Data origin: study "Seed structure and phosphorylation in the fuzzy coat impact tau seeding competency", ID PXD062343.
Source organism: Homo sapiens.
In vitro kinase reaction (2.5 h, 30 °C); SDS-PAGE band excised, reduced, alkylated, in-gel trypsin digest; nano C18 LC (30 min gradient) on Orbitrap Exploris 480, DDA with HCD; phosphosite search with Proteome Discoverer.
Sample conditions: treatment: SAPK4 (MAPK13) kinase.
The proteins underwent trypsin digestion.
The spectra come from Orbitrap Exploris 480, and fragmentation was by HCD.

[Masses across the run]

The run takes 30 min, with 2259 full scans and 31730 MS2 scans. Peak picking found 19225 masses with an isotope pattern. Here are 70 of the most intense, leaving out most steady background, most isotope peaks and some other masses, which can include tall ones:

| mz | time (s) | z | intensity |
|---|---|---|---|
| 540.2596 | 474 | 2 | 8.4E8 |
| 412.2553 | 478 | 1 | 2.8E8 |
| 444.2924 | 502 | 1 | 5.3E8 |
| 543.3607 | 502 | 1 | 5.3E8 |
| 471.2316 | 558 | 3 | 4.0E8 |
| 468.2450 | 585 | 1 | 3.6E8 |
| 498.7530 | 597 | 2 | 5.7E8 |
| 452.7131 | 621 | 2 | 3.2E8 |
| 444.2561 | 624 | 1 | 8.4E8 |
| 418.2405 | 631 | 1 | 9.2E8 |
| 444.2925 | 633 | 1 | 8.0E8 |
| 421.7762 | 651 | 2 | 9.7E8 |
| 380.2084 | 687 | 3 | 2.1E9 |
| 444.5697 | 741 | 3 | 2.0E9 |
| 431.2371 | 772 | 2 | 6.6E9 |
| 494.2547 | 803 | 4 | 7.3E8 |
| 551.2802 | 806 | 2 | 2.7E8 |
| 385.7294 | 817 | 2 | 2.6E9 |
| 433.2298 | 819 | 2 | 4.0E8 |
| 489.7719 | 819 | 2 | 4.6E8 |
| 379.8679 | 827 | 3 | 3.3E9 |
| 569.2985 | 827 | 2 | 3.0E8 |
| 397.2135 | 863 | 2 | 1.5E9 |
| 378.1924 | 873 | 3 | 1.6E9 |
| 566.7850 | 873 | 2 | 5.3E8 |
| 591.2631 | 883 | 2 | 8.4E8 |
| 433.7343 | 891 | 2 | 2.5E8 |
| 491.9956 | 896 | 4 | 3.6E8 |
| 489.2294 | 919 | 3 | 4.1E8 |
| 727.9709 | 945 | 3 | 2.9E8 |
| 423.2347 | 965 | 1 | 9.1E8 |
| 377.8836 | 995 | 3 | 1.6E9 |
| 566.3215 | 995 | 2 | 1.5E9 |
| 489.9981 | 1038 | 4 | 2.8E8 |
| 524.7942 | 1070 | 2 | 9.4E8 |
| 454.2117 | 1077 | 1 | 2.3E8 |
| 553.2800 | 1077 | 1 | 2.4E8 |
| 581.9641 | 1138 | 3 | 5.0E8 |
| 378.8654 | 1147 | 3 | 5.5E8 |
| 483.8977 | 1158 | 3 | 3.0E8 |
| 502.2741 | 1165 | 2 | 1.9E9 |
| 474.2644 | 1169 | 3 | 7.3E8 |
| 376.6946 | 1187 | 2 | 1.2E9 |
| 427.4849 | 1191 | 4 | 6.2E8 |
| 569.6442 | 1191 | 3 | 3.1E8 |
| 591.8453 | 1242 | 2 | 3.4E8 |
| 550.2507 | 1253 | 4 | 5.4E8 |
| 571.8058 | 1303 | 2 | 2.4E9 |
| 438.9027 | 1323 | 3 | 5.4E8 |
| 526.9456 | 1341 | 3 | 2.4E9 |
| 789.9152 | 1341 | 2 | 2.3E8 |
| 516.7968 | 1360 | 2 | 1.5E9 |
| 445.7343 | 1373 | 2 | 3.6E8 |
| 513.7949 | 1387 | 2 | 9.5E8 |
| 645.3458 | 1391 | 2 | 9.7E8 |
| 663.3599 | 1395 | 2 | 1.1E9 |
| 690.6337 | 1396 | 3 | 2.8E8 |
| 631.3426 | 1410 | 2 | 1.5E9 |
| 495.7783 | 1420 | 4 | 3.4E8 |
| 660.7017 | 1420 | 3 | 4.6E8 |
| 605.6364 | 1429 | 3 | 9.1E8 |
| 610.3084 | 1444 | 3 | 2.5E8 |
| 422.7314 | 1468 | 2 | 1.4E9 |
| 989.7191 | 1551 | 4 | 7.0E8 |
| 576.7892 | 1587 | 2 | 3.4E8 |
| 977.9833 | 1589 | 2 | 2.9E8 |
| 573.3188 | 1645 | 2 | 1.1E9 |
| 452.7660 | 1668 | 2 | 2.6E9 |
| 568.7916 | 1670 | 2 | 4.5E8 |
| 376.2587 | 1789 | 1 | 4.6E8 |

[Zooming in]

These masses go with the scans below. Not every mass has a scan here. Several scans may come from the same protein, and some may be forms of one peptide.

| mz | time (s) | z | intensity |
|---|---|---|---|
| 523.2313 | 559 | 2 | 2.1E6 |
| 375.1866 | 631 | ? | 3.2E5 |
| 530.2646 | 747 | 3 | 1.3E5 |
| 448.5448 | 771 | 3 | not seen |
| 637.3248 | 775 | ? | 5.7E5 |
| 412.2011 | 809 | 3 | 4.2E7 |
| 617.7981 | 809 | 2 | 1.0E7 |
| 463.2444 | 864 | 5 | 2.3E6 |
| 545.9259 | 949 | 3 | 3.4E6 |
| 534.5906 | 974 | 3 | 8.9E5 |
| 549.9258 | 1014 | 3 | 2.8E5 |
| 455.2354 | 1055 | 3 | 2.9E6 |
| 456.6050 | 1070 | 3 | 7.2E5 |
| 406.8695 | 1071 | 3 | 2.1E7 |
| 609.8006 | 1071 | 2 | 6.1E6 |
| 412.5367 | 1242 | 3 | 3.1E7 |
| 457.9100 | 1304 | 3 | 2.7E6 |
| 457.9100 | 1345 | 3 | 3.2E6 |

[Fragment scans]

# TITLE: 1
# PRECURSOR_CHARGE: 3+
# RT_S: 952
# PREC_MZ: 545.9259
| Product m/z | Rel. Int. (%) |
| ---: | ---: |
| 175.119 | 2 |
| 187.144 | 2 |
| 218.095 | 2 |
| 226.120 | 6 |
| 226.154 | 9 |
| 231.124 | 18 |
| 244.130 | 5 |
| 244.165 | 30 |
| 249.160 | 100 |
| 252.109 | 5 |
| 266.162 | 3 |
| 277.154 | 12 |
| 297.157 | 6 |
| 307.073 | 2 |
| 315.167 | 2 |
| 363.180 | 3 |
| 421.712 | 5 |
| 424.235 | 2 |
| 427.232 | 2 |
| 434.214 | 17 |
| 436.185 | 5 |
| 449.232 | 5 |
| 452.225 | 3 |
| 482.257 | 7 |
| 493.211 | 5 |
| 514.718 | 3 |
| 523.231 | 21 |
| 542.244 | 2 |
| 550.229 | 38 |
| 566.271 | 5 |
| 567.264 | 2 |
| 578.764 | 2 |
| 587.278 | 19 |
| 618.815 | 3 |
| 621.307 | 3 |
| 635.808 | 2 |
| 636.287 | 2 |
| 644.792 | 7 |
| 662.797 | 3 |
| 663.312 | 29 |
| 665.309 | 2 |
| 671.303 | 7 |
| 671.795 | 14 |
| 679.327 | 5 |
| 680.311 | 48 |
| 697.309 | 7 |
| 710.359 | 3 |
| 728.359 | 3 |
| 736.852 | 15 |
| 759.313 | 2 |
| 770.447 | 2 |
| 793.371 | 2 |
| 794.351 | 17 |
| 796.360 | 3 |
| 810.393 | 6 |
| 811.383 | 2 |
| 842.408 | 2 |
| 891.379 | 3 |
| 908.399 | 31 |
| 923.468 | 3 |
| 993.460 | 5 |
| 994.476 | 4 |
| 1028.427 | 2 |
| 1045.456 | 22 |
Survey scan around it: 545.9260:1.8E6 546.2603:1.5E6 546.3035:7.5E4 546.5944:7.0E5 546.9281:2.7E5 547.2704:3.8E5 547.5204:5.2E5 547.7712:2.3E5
Plausible peptides: no peptide assigned

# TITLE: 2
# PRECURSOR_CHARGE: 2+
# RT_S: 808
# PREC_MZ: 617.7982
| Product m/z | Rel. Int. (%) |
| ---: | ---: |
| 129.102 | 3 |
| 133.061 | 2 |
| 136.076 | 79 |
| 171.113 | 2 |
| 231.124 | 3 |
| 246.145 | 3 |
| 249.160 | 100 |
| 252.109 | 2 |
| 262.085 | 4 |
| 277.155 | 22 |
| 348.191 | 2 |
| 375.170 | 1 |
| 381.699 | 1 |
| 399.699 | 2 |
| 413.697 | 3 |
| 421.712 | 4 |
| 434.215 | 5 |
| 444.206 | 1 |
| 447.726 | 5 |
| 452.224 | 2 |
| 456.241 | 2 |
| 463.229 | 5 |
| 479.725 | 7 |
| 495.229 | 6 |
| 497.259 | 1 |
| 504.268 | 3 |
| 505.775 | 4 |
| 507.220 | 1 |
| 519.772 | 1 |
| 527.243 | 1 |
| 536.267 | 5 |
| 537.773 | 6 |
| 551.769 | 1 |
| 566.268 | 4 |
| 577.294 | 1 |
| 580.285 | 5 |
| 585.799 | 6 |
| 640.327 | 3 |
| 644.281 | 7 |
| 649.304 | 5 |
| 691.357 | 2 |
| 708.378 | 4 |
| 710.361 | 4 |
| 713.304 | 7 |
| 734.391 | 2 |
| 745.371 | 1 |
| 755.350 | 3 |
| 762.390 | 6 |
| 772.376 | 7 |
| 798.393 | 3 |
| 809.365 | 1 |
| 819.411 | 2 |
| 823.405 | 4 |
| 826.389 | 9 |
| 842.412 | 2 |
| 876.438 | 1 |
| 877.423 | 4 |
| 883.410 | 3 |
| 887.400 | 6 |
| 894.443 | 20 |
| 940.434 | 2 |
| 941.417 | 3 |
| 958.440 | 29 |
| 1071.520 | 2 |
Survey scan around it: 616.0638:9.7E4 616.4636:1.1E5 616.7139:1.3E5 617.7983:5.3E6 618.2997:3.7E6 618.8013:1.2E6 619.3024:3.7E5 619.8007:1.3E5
Plausible peptides:
- YIADKHNM[Oxidation]LGG	0.99
Fragment assignments: 133.061 y(2); 246.145 y(3); 507.220 y(5); 644.281 y(6); 772.376 y(7); 887.400 y(8); 444.206 y(8)++; 958.440 y(9); 479.725 y(9)++; 1071.520 y(10); 536.267 y(10)++; 277.155 b(2); 348.191 b(3); 842.412 b(7); 421.712 b(7)++; 495.229 b(8)++; 551.769 b(9)++; 580.285 b(10)++; 375.170 y(4)-H2O; 708.378 y(7)-CH4SO; 755.350 y(7)-NH3; 823.405 y(8)-CH4SO; 894.443 y(9)-CH4SO; 940.434 y(9)-H2O; 941.417 y(9)-NH3; 447.726 y(9)-CH4SO++; 504.268 y(10)-CH4SO++; 710.361 b(6)-H2O; 249.160 a(2); 585.799 precursor-CH4SO++; 171.113 internal LG; 252.109 internal HN; 262.085 internal NM[Oxidation]; 452.224 internal ADKH; 527.243 internal KHNM[Oxidation]; 136.076 imm. Y

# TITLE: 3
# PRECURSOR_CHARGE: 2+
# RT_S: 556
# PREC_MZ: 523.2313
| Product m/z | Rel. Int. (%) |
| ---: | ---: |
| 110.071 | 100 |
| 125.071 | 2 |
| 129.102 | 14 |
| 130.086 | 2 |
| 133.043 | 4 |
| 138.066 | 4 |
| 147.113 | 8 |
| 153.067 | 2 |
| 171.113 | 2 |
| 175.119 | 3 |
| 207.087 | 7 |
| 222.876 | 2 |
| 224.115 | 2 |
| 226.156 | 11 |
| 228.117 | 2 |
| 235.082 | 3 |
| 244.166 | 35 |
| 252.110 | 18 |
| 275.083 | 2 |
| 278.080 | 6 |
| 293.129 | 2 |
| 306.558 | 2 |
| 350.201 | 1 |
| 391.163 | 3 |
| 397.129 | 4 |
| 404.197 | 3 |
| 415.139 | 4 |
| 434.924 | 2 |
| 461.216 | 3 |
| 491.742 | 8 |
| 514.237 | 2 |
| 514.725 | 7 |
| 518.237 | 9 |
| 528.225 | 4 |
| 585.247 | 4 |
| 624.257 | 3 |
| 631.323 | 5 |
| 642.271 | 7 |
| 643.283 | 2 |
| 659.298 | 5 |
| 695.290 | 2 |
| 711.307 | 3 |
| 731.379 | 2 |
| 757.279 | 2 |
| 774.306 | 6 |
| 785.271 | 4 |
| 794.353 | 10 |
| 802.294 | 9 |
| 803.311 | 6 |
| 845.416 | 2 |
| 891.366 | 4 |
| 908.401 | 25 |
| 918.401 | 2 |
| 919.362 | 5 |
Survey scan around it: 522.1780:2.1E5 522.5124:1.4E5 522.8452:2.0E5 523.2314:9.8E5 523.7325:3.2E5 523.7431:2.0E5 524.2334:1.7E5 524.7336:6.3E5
Plausible peptides:
- HNM[Dioxidation]LGGC[Carbamidomethyl]PK	0.90
Fragment assignments: 147.113 y(1); 244.166 y(2); 404.197 y(3); 461.216 y(4); 518.237 y(5); 631.323 y(6); 794.353 y(7); 908.401 y(8); 252.110 b(2); 415.139 b(3); 528.225 b(4); 585.247 b(5); 293.129 b(5)++; 642.271 b(6); 802.294 b(7); 129.102 y(1)-H2O; 130.086 y(1)-NH3; 226.156 y(2)-H2O; 891.366 y(8)-NH3; 235.082 b(2)-NH3; 397.129 b(3)-H2O; 624.257 b(6)-H2O; 785.271 b(7)-NH3; 224.115 a(2); 774.306 a(7); 514.725 precursor-NH3++; 171.113 internal LG; 275.083 internal GGC[Carbamidomethyl]; 278.080 internal NM[Dioxidation]; 391.163 internal NM[Dioxidation]L; 110.071 imm. H; 133.043 imm. C(cam)

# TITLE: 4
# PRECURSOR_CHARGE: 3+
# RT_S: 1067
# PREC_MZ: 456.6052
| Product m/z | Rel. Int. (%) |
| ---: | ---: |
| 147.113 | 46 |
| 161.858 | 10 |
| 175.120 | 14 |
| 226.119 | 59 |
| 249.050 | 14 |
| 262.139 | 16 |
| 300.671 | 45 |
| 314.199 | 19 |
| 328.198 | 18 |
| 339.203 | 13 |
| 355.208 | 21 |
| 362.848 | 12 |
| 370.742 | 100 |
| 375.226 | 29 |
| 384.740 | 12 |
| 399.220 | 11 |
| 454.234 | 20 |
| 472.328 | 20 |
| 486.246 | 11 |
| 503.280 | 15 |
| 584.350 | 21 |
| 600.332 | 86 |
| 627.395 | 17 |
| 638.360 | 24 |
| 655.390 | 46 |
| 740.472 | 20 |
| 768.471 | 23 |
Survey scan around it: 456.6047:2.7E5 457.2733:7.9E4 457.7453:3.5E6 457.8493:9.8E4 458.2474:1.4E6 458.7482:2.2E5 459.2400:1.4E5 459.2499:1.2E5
Plausible peptides:
- [Carbamidomethyl]-KRIEAIPQIDK	0.40
- K[Carbamidomethyl]RIEAIPQIDK	0.20
- KRIE[Carbamidomethyl]AIPQIDK	0.15
Fragment assignments (best match): 147.113 y(1); 262.139 y(2); 375.226 y(3); 503.280 y(4); 600.332 y(5); 300.671 y(5)++; 584.350 b(4); 655.390 b(5); 328.198 b(5)++; 768.471 b(6); 384.740 b(6)++; 638.360 b(5)-NH3; 627.395 a(5); 740.472 a(6); 226.119 internal PQ; 339.203 internal IPQ

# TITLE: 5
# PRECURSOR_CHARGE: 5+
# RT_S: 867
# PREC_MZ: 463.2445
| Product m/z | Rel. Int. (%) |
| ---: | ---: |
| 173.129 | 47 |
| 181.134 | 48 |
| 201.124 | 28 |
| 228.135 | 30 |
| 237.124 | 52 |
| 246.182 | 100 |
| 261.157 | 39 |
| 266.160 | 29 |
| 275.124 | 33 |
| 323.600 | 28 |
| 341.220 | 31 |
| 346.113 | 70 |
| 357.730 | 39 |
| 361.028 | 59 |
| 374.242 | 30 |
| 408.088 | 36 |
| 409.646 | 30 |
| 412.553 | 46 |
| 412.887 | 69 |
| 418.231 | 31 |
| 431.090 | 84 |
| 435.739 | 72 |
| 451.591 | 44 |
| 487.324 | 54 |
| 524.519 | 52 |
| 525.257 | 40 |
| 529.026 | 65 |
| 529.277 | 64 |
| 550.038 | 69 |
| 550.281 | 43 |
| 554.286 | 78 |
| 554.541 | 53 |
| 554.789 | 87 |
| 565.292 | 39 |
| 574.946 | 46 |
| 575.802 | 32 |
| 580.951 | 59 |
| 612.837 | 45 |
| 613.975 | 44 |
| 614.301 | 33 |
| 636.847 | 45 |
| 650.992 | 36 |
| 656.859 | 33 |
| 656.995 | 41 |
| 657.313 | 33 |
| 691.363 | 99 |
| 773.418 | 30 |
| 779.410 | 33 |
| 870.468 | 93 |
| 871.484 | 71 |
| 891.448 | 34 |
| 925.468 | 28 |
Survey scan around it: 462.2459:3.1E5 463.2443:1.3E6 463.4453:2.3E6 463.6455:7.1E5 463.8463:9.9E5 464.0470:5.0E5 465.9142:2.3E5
Plausible peptides: unassigned

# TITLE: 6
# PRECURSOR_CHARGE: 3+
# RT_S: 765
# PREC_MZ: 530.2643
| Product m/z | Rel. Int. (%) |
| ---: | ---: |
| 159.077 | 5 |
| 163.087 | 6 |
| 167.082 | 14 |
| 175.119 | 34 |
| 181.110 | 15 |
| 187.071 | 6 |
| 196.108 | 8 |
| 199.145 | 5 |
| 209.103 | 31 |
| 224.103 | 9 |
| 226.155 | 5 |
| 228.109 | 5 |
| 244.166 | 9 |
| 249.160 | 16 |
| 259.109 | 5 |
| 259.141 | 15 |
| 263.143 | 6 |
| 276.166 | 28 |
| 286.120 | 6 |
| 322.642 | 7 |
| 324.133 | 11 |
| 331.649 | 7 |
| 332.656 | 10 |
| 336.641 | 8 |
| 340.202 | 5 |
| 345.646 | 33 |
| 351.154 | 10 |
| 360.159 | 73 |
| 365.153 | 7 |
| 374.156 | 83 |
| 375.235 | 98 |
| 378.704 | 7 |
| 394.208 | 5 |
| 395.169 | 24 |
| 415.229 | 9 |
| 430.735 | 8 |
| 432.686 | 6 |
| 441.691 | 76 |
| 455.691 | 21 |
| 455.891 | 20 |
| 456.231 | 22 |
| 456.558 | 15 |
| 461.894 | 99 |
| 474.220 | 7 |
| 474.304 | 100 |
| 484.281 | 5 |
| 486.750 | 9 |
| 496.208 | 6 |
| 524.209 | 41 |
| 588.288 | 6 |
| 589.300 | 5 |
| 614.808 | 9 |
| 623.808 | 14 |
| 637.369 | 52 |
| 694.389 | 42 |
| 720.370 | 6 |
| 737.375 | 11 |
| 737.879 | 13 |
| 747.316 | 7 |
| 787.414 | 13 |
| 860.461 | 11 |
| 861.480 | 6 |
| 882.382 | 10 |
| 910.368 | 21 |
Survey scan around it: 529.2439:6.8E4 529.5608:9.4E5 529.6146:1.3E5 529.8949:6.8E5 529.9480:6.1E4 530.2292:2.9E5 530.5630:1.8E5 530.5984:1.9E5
Plausible peptides: none found

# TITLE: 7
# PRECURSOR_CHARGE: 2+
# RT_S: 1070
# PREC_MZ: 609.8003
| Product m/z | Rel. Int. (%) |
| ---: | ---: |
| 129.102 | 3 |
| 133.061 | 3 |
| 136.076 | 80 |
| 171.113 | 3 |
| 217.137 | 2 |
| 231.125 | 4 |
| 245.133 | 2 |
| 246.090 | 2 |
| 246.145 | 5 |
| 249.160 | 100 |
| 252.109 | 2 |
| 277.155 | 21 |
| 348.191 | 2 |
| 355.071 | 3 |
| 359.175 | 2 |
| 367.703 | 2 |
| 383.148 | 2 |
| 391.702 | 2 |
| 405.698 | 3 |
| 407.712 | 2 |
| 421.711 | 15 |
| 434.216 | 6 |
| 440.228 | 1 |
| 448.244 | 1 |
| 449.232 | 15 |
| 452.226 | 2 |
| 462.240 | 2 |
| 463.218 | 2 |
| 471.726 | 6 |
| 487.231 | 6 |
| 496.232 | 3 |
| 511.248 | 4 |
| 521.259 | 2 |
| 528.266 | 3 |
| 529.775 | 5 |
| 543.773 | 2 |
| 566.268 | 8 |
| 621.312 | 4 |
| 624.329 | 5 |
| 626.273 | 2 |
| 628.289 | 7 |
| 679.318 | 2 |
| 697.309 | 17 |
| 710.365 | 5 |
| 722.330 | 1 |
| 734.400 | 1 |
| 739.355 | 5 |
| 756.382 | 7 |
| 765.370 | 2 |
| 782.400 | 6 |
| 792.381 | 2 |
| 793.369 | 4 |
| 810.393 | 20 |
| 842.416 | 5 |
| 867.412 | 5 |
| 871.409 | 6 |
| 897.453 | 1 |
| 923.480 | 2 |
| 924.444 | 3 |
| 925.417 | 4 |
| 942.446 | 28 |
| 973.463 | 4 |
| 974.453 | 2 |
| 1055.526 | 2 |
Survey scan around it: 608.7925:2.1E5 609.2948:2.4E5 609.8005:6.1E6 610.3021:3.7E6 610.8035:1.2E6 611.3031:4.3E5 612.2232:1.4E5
Compared with scan 2, this peptide measures about 16.00 Da lighter. The peaks in common include scan 2's b(2), b(3), b(7), b(7)++, y(2) and y(3). Moved by the same mass, divided by the ion's charge: scan 2's b(8)++ to 487.231, b(9)++ to 543.773, y(6) to 628.289, y(7) to 756.382, y(8) to 871.409.
Plausible peptides:
- YIADKHNMLGG	0.99
Fragment assignments: 133.061 y(2); 246.145 y(3); 628.289 y(6); 756.382 y(7); 871.409 y(8); 942.446 y(9); 471.726 y(9)++; 1055.526 y(10); 528.266 y(10)++; 277.155 b(2); 348.191 b(3); 463.218 b(4); 842.416 b(7); 421.711 b(7)++; 973.463 b(8); 487.231 b(8)++; 543.773 b(9)++; 359.175 y(4)-H2O; 739.355 y(7)-NH3; 924.444 y(9)-H2O; 925.417 y(9)-NH3; 710.365 b(6)-H2O; 249.160 a(2); 171.113 internal LG; 217.137 internal ML-CO; 245.133 internal ML; 246.090 internal NM; 252.109 internal HN; 383.148 internal HNM; 452.226 internal ADKH; 496.232 internal HNML; 511.248 internal KHNM; 136.076 imm. Y

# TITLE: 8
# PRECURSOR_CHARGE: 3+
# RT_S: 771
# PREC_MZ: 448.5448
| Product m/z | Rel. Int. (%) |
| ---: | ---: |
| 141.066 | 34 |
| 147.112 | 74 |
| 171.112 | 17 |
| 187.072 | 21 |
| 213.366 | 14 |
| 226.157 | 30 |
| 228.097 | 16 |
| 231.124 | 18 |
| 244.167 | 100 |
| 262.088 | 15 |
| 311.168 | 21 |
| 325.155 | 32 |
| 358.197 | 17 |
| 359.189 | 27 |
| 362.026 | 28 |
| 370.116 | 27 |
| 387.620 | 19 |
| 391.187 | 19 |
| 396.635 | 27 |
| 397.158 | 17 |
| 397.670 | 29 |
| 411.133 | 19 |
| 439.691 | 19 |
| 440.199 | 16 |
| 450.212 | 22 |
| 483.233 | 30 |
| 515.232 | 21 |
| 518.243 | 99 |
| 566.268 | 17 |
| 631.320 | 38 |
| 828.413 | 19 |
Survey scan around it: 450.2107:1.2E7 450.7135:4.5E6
Compared with scan 3, this peptide measures about 298.16 Da heavier. The peaks in common include that scan's y(1), y(2), y(5) and y(6).
Plausible peptides:
- ADKHNM[Oxidation]LGGC[Carbamidomethyl]PK	0.98
Fragment assignments: 147.112 y(1); 244.167 y(2); 518.243 y(5); 631.320 y(6); 515.232 y(9)++; 187.072 b(2); 566.268 b(5); 226.157 y(2)-H2O; 483.233 y(9)-CH4SO++; 171.112 internal LG

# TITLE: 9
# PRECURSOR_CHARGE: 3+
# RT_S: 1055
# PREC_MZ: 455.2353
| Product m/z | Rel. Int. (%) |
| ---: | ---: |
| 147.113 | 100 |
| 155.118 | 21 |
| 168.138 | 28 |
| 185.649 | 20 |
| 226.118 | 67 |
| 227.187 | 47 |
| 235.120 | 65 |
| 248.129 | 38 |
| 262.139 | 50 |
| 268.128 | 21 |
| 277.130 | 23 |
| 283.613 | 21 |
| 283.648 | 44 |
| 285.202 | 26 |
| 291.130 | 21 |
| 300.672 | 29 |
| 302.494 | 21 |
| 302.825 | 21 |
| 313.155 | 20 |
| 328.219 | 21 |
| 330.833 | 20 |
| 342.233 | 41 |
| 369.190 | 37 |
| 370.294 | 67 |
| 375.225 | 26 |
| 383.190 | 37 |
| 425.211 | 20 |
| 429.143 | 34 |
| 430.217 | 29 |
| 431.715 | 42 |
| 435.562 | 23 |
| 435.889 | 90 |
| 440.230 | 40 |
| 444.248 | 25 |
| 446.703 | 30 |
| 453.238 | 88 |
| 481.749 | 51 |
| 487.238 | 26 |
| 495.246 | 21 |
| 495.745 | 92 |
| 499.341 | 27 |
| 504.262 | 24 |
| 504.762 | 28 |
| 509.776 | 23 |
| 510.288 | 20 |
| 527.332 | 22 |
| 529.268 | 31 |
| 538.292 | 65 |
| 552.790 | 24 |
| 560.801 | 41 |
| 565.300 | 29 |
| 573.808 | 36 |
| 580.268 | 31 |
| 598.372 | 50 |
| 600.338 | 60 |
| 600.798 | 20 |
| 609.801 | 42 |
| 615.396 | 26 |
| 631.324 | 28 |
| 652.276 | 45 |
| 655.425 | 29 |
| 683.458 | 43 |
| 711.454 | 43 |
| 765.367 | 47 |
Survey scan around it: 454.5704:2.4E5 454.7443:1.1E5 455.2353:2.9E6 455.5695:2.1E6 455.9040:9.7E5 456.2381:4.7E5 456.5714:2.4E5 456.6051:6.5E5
Plausible peptides: unidentified

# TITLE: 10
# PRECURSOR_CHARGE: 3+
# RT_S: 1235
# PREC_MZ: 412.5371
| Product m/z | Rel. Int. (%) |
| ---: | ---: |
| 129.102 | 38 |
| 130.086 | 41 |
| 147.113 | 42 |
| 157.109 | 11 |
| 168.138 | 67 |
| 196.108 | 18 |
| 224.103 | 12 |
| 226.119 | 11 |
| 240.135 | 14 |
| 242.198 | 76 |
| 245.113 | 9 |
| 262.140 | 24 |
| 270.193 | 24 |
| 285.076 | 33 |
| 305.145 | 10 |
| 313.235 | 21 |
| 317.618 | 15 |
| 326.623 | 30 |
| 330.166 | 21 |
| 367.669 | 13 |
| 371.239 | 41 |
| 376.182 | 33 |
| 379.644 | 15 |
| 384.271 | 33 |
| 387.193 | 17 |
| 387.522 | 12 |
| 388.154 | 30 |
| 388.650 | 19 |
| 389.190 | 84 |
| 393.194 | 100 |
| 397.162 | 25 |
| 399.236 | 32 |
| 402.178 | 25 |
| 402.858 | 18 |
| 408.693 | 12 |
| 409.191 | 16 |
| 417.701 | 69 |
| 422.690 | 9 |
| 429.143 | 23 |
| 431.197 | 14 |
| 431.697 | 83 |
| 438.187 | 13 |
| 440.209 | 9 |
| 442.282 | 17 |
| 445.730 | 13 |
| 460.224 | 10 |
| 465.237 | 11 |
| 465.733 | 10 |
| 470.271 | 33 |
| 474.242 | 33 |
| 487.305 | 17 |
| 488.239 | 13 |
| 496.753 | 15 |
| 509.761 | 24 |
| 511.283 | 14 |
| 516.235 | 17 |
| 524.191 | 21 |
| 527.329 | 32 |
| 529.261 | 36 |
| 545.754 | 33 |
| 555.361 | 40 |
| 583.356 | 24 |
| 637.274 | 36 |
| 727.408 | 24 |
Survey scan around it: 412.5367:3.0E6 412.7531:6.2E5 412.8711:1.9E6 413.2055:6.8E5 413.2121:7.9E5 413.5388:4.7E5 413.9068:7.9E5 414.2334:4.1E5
Plausible peptides: none found

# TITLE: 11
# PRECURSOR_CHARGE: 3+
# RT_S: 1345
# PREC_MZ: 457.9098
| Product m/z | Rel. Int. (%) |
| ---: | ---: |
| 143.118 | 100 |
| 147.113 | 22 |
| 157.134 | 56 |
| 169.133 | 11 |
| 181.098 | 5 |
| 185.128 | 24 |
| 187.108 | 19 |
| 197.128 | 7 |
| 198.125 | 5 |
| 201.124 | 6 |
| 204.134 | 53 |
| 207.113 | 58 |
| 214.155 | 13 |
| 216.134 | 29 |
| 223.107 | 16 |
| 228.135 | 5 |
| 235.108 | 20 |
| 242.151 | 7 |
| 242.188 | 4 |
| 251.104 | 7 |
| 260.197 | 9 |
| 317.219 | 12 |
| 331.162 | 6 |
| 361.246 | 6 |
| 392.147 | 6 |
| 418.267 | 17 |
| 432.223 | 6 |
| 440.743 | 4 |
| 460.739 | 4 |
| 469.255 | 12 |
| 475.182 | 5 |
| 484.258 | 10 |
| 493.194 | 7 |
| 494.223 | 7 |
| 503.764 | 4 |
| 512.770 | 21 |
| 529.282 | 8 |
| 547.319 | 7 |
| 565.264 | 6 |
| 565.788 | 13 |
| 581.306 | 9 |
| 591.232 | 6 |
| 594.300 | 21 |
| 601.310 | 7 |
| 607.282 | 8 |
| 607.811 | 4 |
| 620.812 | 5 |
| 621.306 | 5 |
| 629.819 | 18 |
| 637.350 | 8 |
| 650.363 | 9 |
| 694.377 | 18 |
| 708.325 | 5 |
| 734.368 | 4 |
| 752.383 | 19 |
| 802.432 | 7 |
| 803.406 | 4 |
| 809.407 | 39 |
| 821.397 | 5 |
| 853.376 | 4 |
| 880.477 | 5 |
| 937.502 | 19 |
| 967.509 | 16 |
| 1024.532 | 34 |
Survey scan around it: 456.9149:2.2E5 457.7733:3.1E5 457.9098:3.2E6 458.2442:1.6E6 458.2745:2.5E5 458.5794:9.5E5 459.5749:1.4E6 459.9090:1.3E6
Plausible peptides:
- IAYSKDFETLK[Carbamidomethyl]	0.55
- IAYSKDFE[Carbamidomethyl]TLK	0.10
Fragment assignments (best match): 204.134 y(1); 317.219 y(2); 418.267 y(3); 694.377 y(5); 809.407 y(6); 937.502 y(7); 469.255 y(7)++; 1024.532 y(8); 512.770 y(8)++; 594.300 y(9)++; 629.819 y(10)++; 185.128 b(2); 187.108 y(1)-NH3; 201.124 y(3)-NH3++; 460.739 y(7)-NH3++; 503.764 y(8)-H2O++; 620.812 y(10)-H2O++; 621.306 y(10)-NH3++; 331.162 b(6)-NH3++; 157.134 a(2); 198.125 internal SK-H2O; 207.113 internal AY-CO; 216.134 internal SK; 223.107 internal YS-CO; 235.108 internal AY; 251.104 internal YS; 392.147 internal DFE; 493.194 internal DFET; 494.223 internal YSKD

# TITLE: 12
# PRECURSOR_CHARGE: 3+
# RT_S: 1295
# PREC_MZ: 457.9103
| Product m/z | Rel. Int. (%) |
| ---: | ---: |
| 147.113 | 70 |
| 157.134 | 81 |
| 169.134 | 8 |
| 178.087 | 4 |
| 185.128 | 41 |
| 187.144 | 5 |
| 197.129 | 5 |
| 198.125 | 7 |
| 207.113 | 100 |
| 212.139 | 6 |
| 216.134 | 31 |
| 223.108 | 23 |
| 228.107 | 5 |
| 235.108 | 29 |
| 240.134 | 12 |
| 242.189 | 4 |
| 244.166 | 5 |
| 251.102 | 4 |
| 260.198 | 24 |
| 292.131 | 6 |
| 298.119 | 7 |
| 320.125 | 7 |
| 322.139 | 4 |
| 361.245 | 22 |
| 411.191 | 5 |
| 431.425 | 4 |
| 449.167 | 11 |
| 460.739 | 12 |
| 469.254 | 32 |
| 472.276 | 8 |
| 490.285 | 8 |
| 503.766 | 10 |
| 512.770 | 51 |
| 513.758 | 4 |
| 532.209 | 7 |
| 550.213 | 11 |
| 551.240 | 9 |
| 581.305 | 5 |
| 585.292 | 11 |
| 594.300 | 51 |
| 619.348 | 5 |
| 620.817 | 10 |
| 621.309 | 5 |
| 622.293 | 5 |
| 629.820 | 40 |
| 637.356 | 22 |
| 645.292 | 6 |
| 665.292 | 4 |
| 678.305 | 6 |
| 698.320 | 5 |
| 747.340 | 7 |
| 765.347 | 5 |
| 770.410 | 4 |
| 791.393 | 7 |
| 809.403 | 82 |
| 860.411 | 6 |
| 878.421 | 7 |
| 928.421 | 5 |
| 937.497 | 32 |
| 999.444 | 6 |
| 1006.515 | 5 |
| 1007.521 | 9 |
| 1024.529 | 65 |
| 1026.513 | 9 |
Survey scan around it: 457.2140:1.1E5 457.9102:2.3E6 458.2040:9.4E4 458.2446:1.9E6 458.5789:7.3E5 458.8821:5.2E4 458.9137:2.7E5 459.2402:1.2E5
Plausible peptides:
- IAYSKD[Carbamidomethyl]FETLK	0.90
Fragment assignments: 147.113 y(1); 260.198 y(2); 361.245 y(3); 490.285 y(4); 637.356 y(5); 809.403 y(6); 937.497 y(7); 469.254 y(7)++; 1024.529 y(8); 512.770 y(8)++; 594.300 y(9)++; 629.820 y(10)++; 185.128 b(2); 472.276 y(4)-H2O; 619.348 y(5)-H2O; 791.393 y(6)-H2O; 460.739 y(7)-NH3++; 1006.515 y(8)-H2O; 503.766 y(8)-H2O++; 585.292 y(9)-H2O++; 620.817 y(10)-H2O++; 621.309 y(10)-NH3++; 157.134 a(2); 198.125 internal SK-H2O; 207.113 internal AY-CO; 216.134 internal SK; 223.108 internal YS-CO; 235.108 internal AY; 251.102 internal YS; 292.131 internal D[Carbamidomethyl]F-CO; 320.125 internal D[Carbamidomethyl]F; 322.139 internal AYS; 449.167 internal D[Carbamidomethyl]FE; 550.213 internal D[Carbamidomethyl]FET

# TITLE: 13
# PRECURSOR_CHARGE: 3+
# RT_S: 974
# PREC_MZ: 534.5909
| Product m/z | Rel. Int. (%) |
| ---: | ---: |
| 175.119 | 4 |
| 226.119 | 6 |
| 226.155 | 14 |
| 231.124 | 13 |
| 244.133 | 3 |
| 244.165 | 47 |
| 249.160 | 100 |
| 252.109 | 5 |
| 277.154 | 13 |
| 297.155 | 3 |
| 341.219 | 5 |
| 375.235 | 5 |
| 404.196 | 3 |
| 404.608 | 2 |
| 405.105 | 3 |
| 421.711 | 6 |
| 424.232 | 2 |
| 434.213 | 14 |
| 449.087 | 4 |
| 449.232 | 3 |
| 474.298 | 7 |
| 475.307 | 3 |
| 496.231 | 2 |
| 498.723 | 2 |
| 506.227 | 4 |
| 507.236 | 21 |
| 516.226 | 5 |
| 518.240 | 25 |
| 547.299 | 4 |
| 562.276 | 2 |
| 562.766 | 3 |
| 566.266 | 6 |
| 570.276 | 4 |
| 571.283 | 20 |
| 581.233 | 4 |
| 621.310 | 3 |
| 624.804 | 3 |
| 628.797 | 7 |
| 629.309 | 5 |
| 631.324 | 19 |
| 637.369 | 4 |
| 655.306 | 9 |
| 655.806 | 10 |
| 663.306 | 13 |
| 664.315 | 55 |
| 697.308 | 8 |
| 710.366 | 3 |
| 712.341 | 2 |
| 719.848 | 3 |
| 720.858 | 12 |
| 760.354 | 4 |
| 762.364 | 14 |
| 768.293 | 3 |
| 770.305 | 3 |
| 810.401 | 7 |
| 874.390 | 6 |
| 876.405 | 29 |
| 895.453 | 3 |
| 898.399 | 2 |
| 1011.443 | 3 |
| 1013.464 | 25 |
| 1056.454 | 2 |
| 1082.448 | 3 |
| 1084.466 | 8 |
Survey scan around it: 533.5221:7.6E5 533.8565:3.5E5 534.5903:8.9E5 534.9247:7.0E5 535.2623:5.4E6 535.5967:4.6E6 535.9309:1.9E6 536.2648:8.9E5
Plausible peptides: unknown

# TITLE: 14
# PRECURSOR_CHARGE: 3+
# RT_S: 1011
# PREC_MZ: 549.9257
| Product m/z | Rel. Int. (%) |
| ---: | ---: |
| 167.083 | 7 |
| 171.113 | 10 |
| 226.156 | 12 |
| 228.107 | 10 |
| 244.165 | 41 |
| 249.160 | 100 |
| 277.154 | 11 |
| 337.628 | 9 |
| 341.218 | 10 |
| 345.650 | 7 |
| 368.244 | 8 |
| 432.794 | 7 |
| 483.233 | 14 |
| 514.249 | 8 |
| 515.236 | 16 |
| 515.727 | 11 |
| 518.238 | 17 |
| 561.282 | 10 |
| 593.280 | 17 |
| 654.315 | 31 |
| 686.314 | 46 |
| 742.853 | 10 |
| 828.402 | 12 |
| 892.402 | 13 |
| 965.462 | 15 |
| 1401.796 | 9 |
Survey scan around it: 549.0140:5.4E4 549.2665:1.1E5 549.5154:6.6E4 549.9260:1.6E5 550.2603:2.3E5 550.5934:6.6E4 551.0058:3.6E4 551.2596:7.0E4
Against scan 8, the neutral mass is about 304.14 Da heavier. The peaks in common include scan 8's y(2), y(5) and y(9)++.
Plausible peptides:
- YIADK[Formyl]HNM[Oxidation]LGGC[Carbamidomethyl]PK	0.90
Fragment assignments: 244.165 y(2); 518.238 y(5); 892.402 y(8); 515.236 y(9)++; 593.280 y(10)++; 686.314 y(12)++; 742.853 y(13)++; 277.154 b(2); 226.156 y(2)-H2O; 828.402 y(8)-CH4SO; 965.462 y(9)-CH4SO; 483.233 y(9)-CH4SO++; 561.282 y(10)-CH4SO++; 654.315 y(12)-CH4SO++; 249.160 a(2); 171.113 internal LG

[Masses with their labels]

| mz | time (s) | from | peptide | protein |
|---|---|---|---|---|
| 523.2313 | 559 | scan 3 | HNM[Dioxidation]LGGC[Carbamidomethyl]PK | Glutathione S-transferase class-mu 26 kDa isozyme (P08515) |
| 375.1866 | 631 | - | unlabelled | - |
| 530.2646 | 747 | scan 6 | unlabelled | - |
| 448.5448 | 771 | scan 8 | ADKHNM[Oxidation]LGGC[Carbamidomethyl]PK | Glutathione S-transferase class-mu 26 kDa isozyme (P08515) |
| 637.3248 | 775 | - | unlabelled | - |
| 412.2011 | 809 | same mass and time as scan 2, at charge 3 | YIADKHNM[Oxidation]LGG | Glutathione S-transferase class-mu 26 kDa isozyme (P08515) |
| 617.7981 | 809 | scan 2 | YIADKHNM[Oxidation]LGG | Glutathione S-transferase class-mu 26 kDa isozyme (P08515) |
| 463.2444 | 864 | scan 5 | unlabelled | - |
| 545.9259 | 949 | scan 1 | unlabelled | - |
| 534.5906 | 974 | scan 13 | unlabelled | - |
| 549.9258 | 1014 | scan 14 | YIADK[Formyl]HNM[Oxidation]LGGC[Carbamidomethyl]PK | Glutathione S-transferase class-mu 26 kDa isozyme (P08515) |
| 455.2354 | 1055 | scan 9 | unlabelled | - |
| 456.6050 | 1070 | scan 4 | [Carbamidomethyl]-KRIEAIPQIDK (only a guess) | Glutathione S-transferase class-mu 26 kDa isozyme (P08515), if the peptide is right |
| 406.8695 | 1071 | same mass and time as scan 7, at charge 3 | YIADKHNMLGG | Glutathione S-transferase class-mu 26 kDa isozyme (P08515) |
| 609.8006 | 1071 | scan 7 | YIADKHNMLGG | Glutathione S-transferase class-mu 26 kDa isozyme (P08515) |
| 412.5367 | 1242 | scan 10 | unlabelled | - |
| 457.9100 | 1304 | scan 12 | IAYSKD[Carbamidomethyl]FETLK | Glutathione S-transferase class-mu 26 kDa isozyme (P08515) |
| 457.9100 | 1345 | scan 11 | IAYSKDFETLK[Carbamidomethyl] (uncertain) | Glutathione S-transferase class-mu 26 kDa isozyme (P08515), if the peptide is right |

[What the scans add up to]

- Scans 2, 3, 7, 8, 12 and 14: 5 peptides of Glutathione S-transferase class-mu 26 kDa isozyme (P08515, Schistosoma japonicum). These scans cover residues 74-87 and 109-119 of its 218 residues. Scans 4 and 11 may belong here too.